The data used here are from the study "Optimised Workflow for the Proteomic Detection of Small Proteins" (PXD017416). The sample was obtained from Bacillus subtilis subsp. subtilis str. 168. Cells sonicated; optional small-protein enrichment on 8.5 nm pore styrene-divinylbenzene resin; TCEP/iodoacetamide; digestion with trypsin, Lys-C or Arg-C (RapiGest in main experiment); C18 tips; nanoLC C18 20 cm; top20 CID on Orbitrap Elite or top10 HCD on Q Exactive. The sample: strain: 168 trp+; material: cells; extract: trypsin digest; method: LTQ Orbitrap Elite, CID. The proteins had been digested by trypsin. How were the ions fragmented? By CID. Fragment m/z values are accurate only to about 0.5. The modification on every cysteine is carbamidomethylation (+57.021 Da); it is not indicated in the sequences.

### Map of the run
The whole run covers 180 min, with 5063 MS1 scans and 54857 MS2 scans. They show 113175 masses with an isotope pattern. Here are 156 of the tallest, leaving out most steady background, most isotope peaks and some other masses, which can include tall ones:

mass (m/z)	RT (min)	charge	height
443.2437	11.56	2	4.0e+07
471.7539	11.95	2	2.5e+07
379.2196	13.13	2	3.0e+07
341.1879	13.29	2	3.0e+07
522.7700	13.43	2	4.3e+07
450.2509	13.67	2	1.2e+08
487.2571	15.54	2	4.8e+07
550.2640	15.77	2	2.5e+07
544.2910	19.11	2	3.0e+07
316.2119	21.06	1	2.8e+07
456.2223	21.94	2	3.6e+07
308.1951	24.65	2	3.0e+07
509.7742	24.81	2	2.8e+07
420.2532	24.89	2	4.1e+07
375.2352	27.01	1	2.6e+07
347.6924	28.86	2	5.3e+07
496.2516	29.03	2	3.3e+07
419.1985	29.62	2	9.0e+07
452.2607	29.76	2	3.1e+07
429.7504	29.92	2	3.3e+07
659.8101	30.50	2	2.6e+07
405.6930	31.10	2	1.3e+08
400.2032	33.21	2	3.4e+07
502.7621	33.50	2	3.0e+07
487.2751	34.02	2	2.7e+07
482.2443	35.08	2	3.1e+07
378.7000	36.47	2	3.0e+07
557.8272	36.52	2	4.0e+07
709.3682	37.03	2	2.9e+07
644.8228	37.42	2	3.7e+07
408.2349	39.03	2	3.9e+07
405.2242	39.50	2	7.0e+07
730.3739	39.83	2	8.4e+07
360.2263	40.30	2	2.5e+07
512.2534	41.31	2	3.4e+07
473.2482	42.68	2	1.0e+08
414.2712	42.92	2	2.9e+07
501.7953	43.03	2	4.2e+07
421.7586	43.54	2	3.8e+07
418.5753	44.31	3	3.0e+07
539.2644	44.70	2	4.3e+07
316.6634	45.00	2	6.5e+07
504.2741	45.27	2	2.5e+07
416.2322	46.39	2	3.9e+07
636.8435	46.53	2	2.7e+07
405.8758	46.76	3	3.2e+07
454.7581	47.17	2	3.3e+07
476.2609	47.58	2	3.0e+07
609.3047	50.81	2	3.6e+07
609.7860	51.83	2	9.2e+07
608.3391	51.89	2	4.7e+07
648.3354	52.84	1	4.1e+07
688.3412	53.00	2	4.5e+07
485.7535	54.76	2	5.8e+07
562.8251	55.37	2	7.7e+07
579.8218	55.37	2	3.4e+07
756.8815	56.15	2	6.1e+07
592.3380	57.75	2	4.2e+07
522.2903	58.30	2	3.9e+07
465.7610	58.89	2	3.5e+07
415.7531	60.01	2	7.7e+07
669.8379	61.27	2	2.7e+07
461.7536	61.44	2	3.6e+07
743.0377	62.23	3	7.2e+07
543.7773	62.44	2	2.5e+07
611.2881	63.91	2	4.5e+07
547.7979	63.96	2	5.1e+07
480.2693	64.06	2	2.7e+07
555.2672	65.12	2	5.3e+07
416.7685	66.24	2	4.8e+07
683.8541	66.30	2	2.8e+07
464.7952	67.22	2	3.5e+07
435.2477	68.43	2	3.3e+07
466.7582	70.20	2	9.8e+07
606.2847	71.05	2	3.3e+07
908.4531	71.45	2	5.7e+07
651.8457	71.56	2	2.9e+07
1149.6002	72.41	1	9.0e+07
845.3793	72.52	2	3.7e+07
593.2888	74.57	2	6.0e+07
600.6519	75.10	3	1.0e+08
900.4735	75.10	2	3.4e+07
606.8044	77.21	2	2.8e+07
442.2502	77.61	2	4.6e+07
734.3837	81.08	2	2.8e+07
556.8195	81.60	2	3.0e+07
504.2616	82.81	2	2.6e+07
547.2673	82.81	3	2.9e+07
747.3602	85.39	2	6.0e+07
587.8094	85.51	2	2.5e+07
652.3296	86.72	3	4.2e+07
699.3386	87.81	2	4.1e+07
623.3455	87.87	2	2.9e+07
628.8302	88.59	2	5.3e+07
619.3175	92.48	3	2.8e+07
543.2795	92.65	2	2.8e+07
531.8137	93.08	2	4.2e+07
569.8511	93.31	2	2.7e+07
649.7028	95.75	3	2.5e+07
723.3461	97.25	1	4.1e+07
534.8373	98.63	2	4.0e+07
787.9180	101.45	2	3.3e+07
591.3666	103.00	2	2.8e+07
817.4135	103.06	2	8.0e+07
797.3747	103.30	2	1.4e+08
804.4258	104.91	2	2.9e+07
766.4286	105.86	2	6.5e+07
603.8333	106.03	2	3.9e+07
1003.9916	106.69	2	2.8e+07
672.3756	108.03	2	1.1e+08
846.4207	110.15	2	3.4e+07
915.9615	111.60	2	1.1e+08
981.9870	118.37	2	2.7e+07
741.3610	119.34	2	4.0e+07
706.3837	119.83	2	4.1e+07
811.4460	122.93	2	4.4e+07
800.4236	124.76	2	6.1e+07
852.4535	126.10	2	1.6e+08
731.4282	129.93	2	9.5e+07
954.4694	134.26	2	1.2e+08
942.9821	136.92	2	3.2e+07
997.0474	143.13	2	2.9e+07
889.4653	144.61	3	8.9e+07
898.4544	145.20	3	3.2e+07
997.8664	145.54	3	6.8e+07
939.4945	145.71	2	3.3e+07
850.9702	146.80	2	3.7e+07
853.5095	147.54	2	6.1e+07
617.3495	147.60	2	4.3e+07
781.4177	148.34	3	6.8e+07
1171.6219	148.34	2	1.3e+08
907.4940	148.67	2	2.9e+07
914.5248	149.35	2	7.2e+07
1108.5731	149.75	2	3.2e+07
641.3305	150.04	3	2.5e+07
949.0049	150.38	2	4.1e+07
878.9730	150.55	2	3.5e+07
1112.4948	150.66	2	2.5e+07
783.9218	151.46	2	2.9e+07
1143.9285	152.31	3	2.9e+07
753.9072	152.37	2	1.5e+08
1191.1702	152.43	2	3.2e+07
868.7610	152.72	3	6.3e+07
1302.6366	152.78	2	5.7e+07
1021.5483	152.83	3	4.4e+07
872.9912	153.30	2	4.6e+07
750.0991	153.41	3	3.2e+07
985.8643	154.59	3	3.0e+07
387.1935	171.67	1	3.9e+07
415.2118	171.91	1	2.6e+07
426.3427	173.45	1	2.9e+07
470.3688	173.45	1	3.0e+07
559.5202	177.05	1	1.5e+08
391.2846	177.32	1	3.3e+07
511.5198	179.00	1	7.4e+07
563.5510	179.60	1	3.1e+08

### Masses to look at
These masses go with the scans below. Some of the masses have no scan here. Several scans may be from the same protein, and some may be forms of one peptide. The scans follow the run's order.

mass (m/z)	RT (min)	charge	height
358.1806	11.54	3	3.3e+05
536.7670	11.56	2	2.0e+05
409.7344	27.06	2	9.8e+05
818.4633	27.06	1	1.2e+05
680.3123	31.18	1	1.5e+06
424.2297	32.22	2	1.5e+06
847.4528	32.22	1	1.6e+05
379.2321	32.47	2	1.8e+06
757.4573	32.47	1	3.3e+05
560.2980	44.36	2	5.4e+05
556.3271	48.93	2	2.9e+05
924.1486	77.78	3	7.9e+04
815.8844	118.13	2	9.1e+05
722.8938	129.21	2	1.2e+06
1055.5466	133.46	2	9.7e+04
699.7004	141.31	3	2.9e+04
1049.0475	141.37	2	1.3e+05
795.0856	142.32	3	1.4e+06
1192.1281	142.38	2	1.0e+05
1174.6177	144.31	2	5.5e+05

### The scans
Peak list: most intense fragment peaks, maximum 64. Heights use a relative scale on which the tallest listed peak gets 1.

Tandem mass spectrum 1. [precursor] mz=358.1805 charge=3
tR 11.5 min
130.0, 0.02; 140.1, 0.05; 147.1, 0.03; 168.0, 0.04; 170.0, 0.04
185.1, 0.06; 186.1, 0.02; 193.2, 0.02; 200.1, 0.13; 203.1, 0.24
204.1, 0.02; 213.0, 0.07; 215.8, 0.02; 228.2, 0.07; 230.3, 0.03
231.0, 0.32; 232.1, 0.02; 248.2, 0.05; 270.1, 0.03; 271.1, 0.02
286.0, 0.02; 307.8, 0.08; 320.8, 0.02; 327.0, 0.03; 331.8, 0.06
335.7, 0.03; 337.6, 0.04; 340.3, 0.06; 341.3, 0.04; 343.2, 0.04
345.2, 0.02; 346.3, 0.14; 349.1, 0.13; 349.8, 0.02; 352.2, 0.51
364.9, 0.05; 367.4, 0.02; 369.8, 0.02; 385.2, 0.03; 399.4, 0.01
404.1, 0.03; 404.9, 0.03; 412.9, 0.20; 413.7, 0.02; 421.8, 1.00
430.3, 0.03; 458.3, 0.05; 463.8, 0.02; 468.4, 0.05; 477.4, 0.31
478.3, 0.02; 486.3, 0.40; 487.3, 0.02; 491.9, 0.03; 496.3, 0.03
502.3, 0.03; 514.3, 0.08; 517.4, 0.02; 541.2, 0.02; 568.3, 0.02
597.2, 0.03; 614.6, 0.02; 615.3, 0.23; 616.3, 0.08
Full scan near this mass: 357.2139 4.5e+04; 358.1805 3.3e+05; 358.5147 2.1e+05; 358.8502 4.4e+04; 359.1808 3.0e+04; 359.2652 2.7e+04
Matched peaks: 147.1 (y1 +K) | 248.2 (y2 +T) | 385.2 (y3 +H) | 514.3 (y4 +E) | 615.3 (y5 +T) | 421.8 (y7 2+ +NI) | 486.3 (y8 2+ +E) | 231.0 (b2 +TE) | 458.3 (b4 +NI) | 477.4 (y8-H2O 2+) | 203.1 (a2) | 200.1 (y5-H2O 3+ or y5-NH3 3+) | 412.9 (y7-H2O 2+ or b7 2+) | 352.2 (precursor-H2O 3+) | 616.3 (y5 isotope)
Best candidate: TENITEHTK, 99%
Protein: Bifunctional protein FolD (folD, P54382)

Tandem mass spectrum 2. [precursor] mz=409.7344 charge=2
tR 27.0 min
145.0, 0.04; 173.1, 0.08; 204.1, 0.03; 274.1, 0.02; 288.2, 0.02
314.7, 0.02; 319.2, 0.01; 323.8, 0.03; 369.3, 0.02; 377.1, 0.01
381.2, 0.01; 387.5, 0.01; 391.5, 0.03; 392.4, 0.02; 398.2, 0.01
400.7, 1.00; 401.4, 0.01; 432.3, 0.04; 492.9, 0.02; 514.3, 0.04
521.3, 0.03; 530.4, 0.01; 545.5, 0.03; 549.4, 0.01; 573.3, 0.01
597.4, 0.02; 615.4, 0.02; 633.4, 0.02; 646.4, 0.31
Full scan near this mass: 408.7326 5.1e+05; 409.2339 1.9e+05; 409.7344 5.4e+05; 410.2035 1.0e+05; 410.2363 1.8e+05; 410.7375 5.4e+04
Matched peaks: 204.1 (y2 +GK) | 319.2 (y3 +D) | 432.3 (y4 +I) | 545.5 (y5 +I) | 646.4 (y6 +T) | 323.8 (y6 2+) | 173.1 (b2 +TA) | 615.4 (b6) | 314.7 (y6-H2O 2+) | 369.3 (b4-H2O) | 145.0 (a2) | 400.7 (precursor-H2O 2+)
Best candidate: TATIIDGK, 99%
Protein: Bifunctional protein FolD (folD, P54382)

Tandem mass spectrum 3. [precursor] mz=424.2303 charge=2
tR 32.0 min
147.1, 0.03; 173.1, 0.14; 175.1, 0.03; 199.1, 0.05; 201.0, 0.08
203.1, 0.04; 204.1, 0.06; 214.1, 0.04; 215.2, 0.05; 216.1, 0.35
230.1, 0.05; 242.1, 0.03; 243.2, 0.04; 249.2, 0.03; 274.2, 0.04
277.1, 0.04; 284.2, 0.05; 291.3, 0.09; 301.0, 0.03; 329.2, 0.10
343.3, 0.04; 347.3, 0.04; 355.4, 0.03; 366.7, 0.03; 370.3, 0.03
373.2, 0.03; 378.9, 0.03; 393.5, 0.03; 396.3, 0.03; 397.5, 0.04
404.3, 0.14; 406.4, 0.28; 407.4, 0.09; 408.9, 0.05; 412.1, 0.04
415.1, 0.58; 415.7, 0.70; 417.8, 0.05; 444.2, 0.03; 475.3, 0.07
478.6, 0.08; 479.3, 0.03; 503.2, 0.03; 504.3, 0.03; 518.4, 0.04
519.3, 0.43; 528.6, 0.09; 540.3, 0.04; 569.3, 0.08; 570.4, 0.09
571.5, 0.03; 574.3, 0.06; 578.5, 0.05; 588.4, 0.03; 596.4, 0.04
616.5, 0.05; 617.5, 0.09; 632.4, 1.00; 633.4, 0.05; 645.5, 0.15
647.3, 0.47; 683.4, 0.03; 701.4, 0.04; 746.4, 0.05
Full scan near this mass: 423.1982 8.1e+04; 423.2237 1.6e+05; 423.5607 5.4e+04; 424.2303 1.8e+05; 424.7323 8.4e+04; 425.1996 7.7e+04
Matched peaks: 147.1 (y1 +K) | 204.1 (y2 +G) | 291.3 (y3 +S) | 404.3 (y4 +L) | 519.3 (y5 +D) | 632.4 (y6 +I) | 746.4 (y7 +N) | 216.1 (b2 +TN) | 329.2 (b3 +I) | 444.2 (b4 +D) | 701.4 (b7 +LSG) | 274.2 (y3-NH3) | 199.1 (b2-NH3) | 540.3 (b5-NH3) | 683.4 (b7-H2O) | 415.1 (precursor-H2O 2+) | 633.4 (y6 isotope)
Best candidate: TNIDLSGK, 99%
Protein: Bifunctional protein FolD (folD, P54382)

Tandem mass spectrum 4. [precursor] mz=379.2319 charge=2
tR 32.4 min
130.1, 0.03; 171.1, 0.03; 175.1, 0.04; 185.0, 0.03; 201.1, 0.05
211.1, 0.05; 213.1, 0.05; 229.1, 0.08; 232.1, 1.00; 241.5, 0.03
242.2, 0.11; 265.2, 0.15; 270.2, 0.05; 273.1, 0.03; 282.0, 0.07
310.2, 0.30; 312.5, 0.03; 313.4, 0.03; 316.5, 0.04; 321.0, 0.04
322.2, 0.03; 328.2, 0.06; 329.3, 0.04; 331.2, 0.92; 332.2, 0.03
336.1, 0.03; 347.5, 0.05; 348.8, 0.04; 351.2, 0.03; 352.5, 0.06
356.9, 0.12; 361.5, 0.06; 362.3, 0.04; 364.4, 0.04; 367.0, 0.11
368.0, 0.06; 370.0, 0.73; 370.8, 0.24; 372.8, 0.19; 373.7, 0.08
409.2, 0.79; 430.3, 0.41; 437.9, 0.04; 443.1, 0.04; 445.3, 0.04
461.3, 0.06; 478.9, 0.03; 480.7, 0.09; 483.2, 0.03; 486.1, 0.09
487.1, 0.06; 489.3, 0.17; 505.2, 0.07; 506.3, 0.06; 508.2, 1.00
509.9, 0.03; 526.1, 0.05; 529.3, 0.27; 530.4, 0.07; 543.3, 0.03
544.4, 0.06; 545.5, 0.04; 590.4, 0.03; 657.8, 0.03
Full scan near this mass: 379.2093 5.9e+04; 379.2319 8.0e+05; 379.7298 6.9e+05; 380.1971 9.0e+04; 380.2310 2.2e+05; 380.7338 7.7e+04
Matched peaks: 175.1 (y1 +R) | 232.1 (y2 +G) | 331.2 (y3 +V) | 430.3 (y4 +V) | 529.3 (y5 +V) | 265.2 (y5 2+) | 229.1 (b2 +EV) | 328.2 (b3 +V) | 211.1 (b2-H2O) | 310.2 (b3-H2O) | 409.2 (b4-H2O) | 201.1 (a2) | 370.0 (precursor-H2O 2+) | 530.4 (y5 isotope)
Best candidate: EVVVVGR, 99%
Protein: Bifunctional protein FolD (folD, P54382)

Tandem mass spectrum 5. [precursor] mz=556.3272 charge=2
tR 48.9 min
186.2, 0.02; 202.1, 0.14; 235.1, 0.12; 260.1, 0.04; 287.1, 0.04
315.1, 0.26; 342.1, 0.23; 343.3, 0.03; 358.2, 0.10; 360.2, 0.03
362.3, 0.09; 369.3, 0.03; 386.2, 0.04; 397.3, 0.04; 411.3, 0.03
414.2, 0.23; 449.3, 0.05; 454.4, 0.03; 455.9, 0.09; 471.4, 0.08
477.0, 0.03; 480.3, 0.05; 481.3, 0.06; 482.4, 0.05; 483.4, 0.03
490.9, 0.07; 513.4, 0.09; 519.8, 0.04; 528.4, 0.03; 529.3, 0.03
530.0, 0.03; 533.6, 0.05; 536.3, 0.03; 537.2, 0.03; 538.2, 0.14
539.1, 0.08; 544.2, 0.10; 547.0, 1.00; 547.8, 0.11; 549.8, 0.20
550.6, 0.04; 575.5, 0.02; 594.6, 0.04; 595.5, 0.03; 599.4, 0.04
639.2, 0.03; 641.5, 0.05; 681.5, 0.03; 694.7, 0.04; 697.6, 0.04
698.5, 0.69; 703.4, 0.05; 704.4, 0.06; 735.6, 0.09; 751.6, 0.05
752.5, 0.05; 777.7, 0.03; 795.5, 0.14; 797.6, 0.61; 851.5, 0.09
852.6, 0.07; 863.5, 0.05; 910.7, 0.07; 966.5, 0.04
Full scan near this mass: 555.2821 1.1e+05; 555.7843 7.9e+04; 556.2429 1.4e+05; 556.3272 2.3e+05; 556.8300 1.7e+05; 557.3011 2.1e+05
Matched peaks: 513.4 (y5) | 641.5 (y6 +K) | 698.5 (y7 +G) | 797.6 (y8 +V) | 910.7 (y9 +I) | 455.9 (y9 2+) | 202.1 (b2 +SN) | 315.1 (b3 +I) | 414.2 (b4 +V) | 471.4 (b5 +G) | 599.4 (b6 +K) | 795.5 (b8 +PV) | 852.6 (b9 +G) | 681.5 (y7-NH3) | 397.3 (b4-NH3) | 386.2 (a4) | 547.0 (precursor-H2O 2+)
Best candidate: SNIVGKPVGQL, 99%
Protein: Bifunctional protein FolD (folD, P54382)

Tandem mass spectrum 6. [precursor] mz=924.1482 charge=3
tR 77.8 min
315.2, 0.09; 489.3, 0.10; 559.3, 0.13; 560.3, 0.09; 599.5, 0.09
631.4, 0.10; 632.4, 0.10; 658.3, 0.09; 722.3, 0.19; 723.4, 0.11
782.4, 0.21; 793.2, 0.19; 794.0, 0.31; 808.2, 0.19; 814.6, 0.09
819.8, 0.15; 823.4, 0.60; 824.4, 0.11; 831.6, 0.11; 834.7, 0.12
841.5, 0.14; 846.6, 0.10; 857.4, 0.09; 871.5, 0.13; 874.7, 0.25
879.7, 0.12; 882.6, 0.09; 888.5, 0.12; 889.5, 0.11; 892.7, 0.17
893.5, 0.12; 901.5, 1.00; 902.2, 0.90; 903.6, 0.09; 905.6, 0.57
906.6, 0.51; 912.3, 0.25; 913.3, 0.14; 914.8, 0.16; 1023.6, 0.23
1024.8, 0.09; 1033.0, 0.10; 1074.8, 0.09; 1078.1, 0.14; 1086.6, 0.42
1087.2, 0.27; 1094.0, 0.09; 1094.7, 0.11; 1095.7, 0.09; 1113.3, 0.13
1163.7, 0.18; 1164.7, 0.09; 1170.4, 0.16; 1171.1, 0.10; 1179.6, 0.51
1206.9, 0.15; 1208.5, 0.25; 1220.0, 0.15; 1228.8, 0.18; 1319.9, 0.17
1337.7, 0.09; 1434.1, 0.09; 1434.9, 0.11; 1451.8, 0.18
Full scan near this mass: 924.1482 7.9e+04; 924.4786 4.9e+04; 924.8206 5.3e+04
Matched peaks: 559.3 (y4) | 722.3 (y5 +Y) | 823.4 (y6 +T) | 1023.6 (y8 +TV) | 1094.7 (y9 +A) | 1208.5 (y10 +N) | 1337.7 (y11 +E) | 1451.8 (y12 +N) | 1086.6 (y19 2+) | 1179.6 (y21 2+ +GK) | 1228.8 (y22 2+ +V) | 819.8 (y22 3+) | 857.4 (y23 3+ +I) | 315.2 (b3 +SNI) | 599.5 (b6 +VGK) | 1206.9 (b12) | 1319.9 (b13 +L) | 782.4 (b15 2+ +NE) | 874.7 (b17 2+ +NA) | 723.4 (y5 isotope) | 824.4 (y6 isotope) | 1024.8 (y8 isotope) | 1095.7 (y9 isotope)
Best candidate: SNIVGKPVGQLLLNENATVTYCHSR, 99%
Protein: Bifunctional protein FolD (folD, P54382)

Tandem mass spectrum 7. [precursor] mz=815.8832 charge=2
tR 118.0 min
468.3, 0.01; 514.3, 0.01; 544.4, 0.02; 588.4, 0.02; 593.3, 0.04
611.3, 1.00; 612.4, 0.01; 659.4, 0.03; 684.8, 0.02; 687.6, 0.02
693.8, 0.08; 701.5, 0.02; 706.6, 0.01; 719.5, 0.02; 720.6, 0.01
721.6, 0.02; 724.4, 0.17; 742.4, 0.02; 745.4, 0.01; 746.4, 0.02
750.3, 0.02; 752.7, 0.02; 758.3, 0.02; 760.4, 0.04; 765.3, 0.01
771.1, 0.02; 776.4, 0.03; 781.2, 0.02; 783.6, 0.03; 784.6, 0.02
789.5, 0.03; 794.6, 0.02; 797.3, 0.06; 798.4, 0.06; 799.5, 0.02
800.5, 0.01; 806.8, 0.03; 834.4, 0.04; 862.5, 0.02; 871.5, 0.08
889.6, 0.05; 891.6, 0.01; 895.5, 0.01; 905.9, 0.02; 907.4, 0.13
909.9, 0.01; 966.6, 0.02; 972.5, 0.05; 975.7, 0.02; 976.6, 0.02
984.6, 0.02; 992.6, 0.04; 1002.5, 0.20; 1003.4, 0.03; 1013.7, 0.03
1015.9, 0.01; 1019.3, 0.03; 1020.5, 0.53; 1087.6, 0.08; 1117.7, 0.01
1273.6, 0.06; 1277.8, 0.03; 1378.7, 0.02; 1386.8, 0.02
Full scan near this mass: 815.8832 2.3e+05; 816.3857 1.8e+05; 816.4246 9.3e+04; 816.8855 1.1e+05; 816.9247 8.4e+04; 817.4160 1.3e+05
Matched peaks: 611.3 (y5) | 724.4 (y6 +L) | 871.5 (y7 +F) | 972.5 (y8 +T) | 1087.6 (y9 +D) | 1273.6 (y11 +GE) | 693.8 (y12 2+ +L) | 750.3 (y13 2+ +L) | 659.4 (b6) | 760.4 (b7 +T) | 907.4 (b8 +F) | 1020.5 (b9 +L) | 1277.8 (b11 +PC) | 1378.7 (b12 +T) | 593.3 (y5-H2O) | 1002.5 (b9-H2O) | 992.6 (a9) | 612.4 (y5 isotope) | 1003.4 (b9-H2O isotope)
Best candidate: MLLGEDTFLPCTPH, 99%
Protein: Bifunctional protein FolD (folD, P54382)

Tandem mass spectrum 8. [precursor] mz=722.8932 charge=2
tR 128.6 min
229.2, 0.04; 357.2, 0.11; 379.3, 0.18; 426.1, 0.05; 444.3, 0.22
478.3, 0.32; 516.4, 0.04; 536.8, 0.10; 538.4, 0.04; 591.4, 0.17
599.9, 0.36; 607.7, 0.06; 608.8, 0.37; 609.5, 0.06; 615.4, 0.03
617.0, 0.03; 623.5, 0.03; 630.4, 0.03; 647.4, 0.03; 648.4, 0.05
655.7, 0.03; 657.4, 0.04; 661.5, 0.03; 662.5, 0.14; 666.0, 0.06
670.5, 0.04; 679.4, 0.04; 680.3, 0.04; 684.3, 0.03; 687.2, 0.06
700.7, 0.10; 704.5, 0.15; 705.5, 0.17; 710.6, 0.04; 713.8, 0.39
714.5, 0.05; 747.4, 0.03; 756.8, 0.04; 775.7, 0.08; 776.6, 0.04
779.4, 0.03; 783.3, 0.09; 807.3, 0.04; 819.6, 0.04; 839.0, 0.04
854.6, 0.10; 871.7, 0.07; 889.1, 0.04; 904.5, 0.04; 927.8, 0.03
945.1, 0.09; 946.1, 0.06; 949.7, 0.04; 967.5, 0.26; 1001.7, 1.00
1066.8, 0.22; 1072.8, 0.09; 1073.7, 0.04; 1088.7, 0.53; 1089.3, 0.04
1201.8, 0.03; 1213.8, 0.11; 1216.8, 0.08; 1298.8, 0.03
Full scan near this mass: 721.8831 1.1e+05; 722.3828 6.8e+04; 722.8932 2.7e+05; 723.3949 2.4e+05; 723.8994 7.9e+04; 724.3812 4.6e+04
Matched peaks: no ion series assigned
Best candidate: no confident match

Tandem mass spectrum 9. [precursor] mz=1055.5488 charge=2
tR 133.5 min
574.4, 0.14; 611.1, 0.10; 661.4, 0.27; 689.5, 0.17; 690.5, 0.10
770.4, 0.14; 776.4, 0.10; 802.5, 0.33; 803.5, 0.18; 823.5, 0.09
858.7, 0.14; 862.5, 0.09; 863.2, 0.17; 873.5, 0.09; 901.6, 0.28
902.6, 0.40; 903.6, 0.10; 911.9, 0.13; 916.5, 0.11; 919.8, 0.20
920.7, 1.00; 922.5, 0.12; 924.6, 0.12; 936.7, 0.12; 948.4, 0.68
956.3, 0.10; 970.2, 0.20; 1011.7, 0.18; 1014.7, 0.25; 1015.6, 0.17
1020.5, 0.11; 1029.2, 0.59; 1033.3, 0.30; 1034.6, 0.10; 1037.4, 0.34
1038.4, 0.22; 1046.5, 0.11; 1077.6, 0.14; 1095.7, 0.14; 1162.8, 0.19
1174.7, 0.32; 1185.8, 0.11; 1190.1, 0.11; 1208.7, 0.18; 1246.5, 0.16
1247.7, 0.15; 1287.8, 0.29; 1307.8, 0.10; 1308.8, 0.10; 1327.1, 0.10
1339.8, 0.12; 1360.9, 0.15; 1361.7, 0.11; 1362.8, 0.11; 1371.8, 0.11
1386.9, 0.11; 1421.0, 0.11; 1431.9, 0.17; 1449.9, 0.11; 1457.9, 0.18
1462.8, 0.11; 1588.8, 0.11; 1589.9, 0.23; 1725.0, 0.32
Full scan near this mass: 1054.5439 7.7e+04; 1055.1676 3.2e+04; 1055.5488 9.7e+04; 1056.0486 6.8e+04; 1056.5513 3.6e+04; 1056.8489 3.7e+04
Matched peaks: 661.4 (y6) | 776.4 (y7 +D) | 948.4 (y9 +GD) | 1174.7 (y11 +LI) | 1287.8 (y12 +I) | 1386.9 (y13 +V) | 1457.9 (y14 +A) | 1725.0 (y17 +PGL) | 863.2 (y17 2+) | 823.5 (b9) | 936.7 (b10 +I) | 1162.8 (b12 +LI) | 1449.9 (b15 +GDD) | 873.5 (y8-H2O) | 1431.9 (b15-H2O) | 1046.5 (precursor-H2O 2+)
Best candidate: QGVTPGLAVILIGDDPASHSY, 75%
Protein: Bifunctional protein FolD (folD, P54382), if the peptide is right

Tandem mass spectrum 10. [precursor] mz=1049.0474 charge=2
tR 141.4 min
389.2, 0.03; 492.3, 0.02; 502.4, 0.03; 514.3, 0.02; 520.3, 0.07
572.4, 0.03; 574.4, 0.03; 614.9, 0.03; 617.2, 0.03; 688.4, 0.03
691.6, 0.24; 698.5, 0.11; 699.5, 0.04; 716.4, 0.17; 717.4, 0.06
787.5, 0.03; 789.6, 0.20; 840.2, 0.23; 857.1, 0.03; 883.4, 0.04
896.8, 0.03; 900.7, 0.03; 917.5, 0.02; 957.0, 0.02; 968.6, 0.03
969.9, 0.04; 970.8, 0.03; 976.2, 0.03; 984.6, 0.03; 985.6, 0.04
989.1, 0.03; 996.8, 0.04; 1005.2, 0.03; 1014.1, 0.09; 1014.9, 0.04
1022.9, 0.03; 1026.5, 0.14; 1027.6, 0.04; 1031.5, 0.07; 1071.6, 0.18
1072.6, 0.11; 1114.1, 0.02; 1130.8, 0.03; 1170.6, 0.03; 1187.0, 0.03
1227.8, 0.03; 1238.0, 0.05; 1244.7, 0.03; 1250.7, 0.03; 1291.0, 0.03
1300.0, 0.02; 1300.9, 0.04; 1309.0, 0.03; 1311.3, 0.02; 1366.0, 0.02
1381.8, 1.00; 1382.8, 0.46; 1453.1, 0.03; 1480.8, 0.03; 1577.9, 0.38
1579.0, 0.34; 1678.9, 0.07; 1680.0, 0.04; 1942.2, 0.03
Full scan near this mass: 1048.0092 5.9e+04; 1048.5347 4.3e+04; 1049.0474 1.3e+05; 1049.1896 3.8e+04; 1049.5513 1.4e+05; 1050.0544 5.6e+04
Matched peaks: 572.4 (y5) | 917.5 (y8 +MTI) | 1071.6 (y10 +GP) | 1170.6 (y11 +V) | 1381.8 (y14 +PGG) | 691.6 (y14 2+) | 1480.8 (y15 +V) | 1577.9 (y16 +P) | 789.6 (y16 2+) | 1678.9 (y17 +T) | 840.2 (y17 2+) | 520.3 (b5) | 716.4 (b7 +PV) | 1026.5 (b11) | 502.4 (b5-H2O) | 698.5 (b7-H2O) | 492.3 (a5) | 688.4 (a7) | 699.5 (b7-H2O isotope) | 717.4 (b7 isotope) | 1027.6 (b11 isotope) | 1072.6 (y10 isotope) | 1382.8 (y14 isotope) | 1579.0 (y16 isotope) | 1680.0 (y17 isotope)
Best candidate: ASFITPVPGGVGPMTITMLAH, 99%
Protein: Bifunctional protein FolD (folD, P54382)

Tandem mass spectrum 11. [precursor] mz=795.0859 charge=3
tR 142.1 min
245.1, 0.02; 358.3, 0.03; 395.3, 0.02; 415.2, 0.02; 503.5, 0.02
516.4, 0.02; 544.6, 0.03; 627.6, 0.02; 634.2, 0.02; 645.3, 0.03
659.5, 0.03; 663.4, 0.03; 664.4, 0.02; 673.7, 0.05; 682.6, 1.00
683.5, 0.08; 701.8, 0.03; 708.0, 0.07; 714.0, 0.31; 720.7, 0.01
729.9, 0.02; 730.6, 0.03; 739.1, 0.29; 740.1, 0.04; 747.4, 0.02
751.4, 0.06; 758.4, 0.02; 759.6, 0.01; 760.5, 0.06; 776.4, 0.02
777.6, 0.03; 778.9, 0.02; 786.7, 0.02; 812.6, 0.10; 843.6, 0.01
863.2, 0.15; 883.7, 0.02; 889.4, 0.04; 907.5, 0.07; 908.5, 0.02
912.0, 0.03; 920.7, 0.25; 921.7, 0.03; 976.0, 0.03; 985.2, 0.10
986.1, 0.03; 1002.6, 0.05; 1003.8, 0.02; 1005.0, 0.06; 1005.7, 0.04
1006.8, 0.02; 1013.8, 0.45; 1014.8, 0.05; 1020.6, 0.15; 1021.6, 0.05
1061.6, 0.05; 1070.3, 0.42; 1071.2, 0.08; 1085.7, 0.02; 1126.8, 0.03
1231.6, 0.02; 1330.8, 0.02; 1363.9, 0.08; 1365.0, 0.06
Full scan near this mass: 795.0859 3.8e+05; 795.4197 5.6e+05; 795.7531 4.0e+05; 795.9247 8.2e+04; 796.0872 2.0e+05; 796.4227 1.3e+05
Compared with scan 7, the neutral mass is about 752.48 Da heavier. Recurring here: that scan's b6, b7, b8 and b9. Shifted by that mass, divided by the ion's charge: that scan's y5 to 1363.9 (y12 here), y12 2+ to 1070.3 (y19 2+ here), y13 2+ to 1126.8 (y20 2+ here).
Matched peaks: 1005.7 (y9) | 1363.9 (y12 +PCT) | 682.6 (y12 2+) | 739.1 (y13 2+ +L) | 812.6 (y14 2+ +F) | 863.2 (y15 2+ +T) | 920.7 (y16 2+ +D) | 985.2 (y17 2+ +E) | 1013.8 (y18 2+ +G) | 1070.3 (y19 2+ +L) | 714.0 (y19 3+) | 1126.8 (y20 2+ +L) | 358.3 (b3 +MLL) | 659.5 (b6 +GED) | 760.5 (b7 +T) | 907.5 (b8 +F) | 1020.6 (b9 +L) | 889.4 (b8-H2O) | 1002.6 (b9-H2O) | 1003.8 (b9-H2O isotope) | 1006.8 (y9 isotope) | 1021.6 (b9 isotope) | 1365.0 (y12 isotope)
Best candidate: MLLGEDTFLPCTPHGIVELLK, 99%
Protein: Bifunctional protein FolD (folD, P54382)

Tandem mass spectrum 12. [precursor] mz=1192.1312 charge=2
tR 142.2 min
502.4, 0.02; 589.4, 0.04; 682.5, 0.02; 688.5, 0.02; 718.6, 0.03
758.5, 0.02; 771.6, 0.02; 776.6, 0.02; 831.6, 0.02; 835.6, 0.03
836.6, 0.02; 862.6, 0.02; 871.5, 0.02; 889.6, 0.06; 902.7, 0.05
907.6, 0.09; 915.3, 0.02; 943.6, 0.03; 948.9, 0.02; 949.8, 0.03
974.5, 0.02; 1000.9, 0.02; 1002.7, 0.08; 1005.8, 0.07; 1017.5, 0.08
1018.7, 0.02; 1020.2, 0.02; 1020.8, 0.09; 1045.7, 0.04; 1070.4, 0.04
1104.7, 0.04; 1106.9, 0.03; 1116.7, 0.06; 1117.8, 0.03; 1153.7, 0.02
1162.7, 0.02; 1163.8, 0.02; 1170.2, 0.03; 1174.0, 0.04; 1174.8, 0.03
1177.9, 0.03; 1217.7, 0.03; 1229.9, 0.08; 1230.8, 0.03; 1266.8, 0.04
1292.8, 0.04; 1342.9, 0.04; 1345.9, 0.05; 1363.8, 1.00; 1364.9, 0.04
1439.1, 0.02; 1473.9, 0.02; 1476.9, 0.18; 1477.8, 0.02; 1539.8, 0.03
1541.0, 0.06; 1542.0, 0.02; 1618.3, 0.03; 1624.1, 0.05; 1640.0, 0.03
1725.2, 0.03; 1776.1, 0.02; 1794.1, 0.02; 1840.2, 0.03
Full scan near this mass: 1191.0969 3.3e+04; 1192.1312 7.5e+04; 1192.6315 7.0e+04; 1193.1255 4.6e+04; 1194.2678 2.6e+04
Same neutral mass as scan 11, at another charge and at about the same time. Recurring here: scan 11's b8, b9, y9, y12, y12 2+ and y19 2+.
Matched peaks: 502.4 (y4) | 771.6 (y7 +GIV) | 1005.8 (y9 +PH) | 1106.9 (y10 +T) | 1266.8 (y11 +C) | 1363.8 (y12 +P) | 682.5 (y12 2+) | 1476.9 (y13 +L) | 1624.1 (y14 +F) | 1725.2 (y15 +T) | 1840.2 (y16 +D) | 1070.4 (y19 2+ +LGE) | 907.6 (b8) | 1020.8 (b9 +L) | 1345.9 (y12-H2O) | 889.6 (b8-H2O) | 1002.7 (b9-H2O) | 1364.9 (y12 isotope) | 1477.8 (y13 isotope)
Best candidate: MLLGEDTFLPCTPHGIVELLK, 90%
Protein: Bifunctional protein FolD (folD, P54382)

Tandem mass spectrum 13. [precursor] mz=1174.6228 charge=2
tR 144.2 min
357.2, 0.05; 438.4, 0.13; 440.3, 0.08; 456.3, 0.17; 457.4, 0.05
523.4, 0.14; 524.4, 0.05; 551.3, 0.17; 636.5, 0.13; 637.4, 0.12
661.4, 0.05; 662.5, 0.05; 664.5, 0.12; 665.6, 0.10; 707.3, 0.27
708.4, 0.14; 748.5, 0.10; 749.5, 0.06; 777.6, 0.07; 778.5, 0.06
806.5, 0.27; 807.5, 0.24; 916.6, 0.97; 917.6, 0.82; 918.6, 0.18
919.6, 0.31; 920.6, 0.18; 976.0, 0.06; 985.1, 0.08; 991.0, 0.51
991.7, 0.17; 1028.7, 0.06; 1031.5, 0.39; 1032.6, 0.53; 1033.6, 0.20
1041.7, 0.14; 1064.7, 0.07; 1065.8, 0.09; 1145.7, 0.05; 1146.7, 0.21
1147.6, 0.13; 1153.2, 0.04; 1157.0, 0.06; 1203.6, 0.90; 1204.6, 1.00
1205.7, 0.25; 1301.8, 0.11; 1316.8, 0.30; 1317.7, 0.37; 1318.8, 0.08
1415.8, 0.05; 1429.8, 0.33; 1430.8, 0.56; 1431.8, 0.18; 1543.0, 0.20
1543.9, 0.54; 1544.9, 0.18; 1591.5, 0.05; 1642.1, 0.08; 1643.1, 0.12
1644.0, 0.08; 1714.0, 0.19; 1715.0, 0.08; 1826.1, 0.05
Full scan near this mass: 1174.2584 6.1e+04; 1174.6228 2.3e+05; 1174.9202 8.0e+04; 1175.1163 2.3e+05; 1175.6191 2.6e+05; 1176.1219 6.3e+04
Matched peaks: 661.4 (y5) | 748.5 (y6 +S) | 916.6 (y8 +PA) | 1031.5 (y9 +D) | 1146.7 (y10 +D) | 1203.6 (y11 +G) | 1316.8 (y12 +I) | 1429.8 (y13 +L) | 1543.0 (y14 +I) | 1642.1 (y15 +V) | 1826.1 (y17 +LA) | 991.0 (y19 2+ +PG) | 523.4 (b6) | 636.5 (b7 +L) | 707.3 (b8 +A) | 806.5 (b9 +V) | 919.6 (b10 +I) | 1032.6 (b11 +L) | 1145.7 (b12 +I) | 1317.7 (b14 +GD) | 1415.8 (b15-NH3) | 438.4 (a5) | 708.4 (b8 isotope) | 749.5 (y6 isotope) | 920.6 (b10 isotope) | 1033.6 (b11 isotope) | 1147.6 (y10 isotope) | 1318.8 (b14 isotope)
Best candidate: (pyro)-QGVTPGLAVILIGDDPASHSYVR, 90%
Protein: Bifunctional protein FolD (folD, P54382)

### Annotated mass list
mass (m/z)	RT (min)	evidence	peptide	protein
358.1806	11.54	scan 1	TENITEHTK	folD
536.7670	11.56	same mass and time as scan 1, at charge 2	TENITEHTK	folD
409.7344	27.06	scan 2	TATIIDGK	folD
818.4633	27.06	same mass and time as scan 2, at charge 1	TATIIDGK	folD
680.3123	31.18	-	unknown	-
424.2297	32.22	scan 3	TNIDLSGK	folD
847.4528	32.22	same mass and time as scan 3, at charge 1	TNIDLSGK	folD
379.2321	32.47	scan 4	EVVVVGR	folD
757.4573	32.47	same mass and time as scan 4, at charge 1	EVVVVGR	folD
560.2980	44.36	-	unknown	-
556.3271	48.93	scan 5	SNIVGKPVGQL	folD
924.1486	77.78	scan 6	SNIVGKPVGQLLLNENATVTYCHSR	folD
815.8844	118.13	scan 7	MLLGEDTFLPCTPH	folD
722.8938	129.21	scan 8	unknown	-
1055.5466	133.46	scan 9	QGVTPGLAVILIGDDPASHSY (uncertain)	folD, if the peptide is right
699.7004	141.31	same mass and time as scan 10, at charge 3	ASFITPVPGGVGPMTITMLAH	folD
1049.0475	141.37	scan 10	ASFITPVPGGVGPMTITMLAH	folD
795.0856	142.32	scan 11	MLLGEDTFLPCTPHGIVELLK	folD
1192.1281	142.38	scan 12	MLLGEDTFLPCTPHGIVELLK	folD
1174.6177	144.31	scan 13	(pyro)-QGVTPGLAVILIGDDPASHSYVR	folD

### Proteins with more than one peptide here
- Scans 1, 2, 3, 4, 5, 6, 7, 10, 11, 12 and 13: 10 peptides of Bifunctional protein FolD (folD, P54382). These scans cover residues 2-9, 29-51, 130-150, 152-200 and 252-272 of its 283 residues. Scan 9 may belong here too.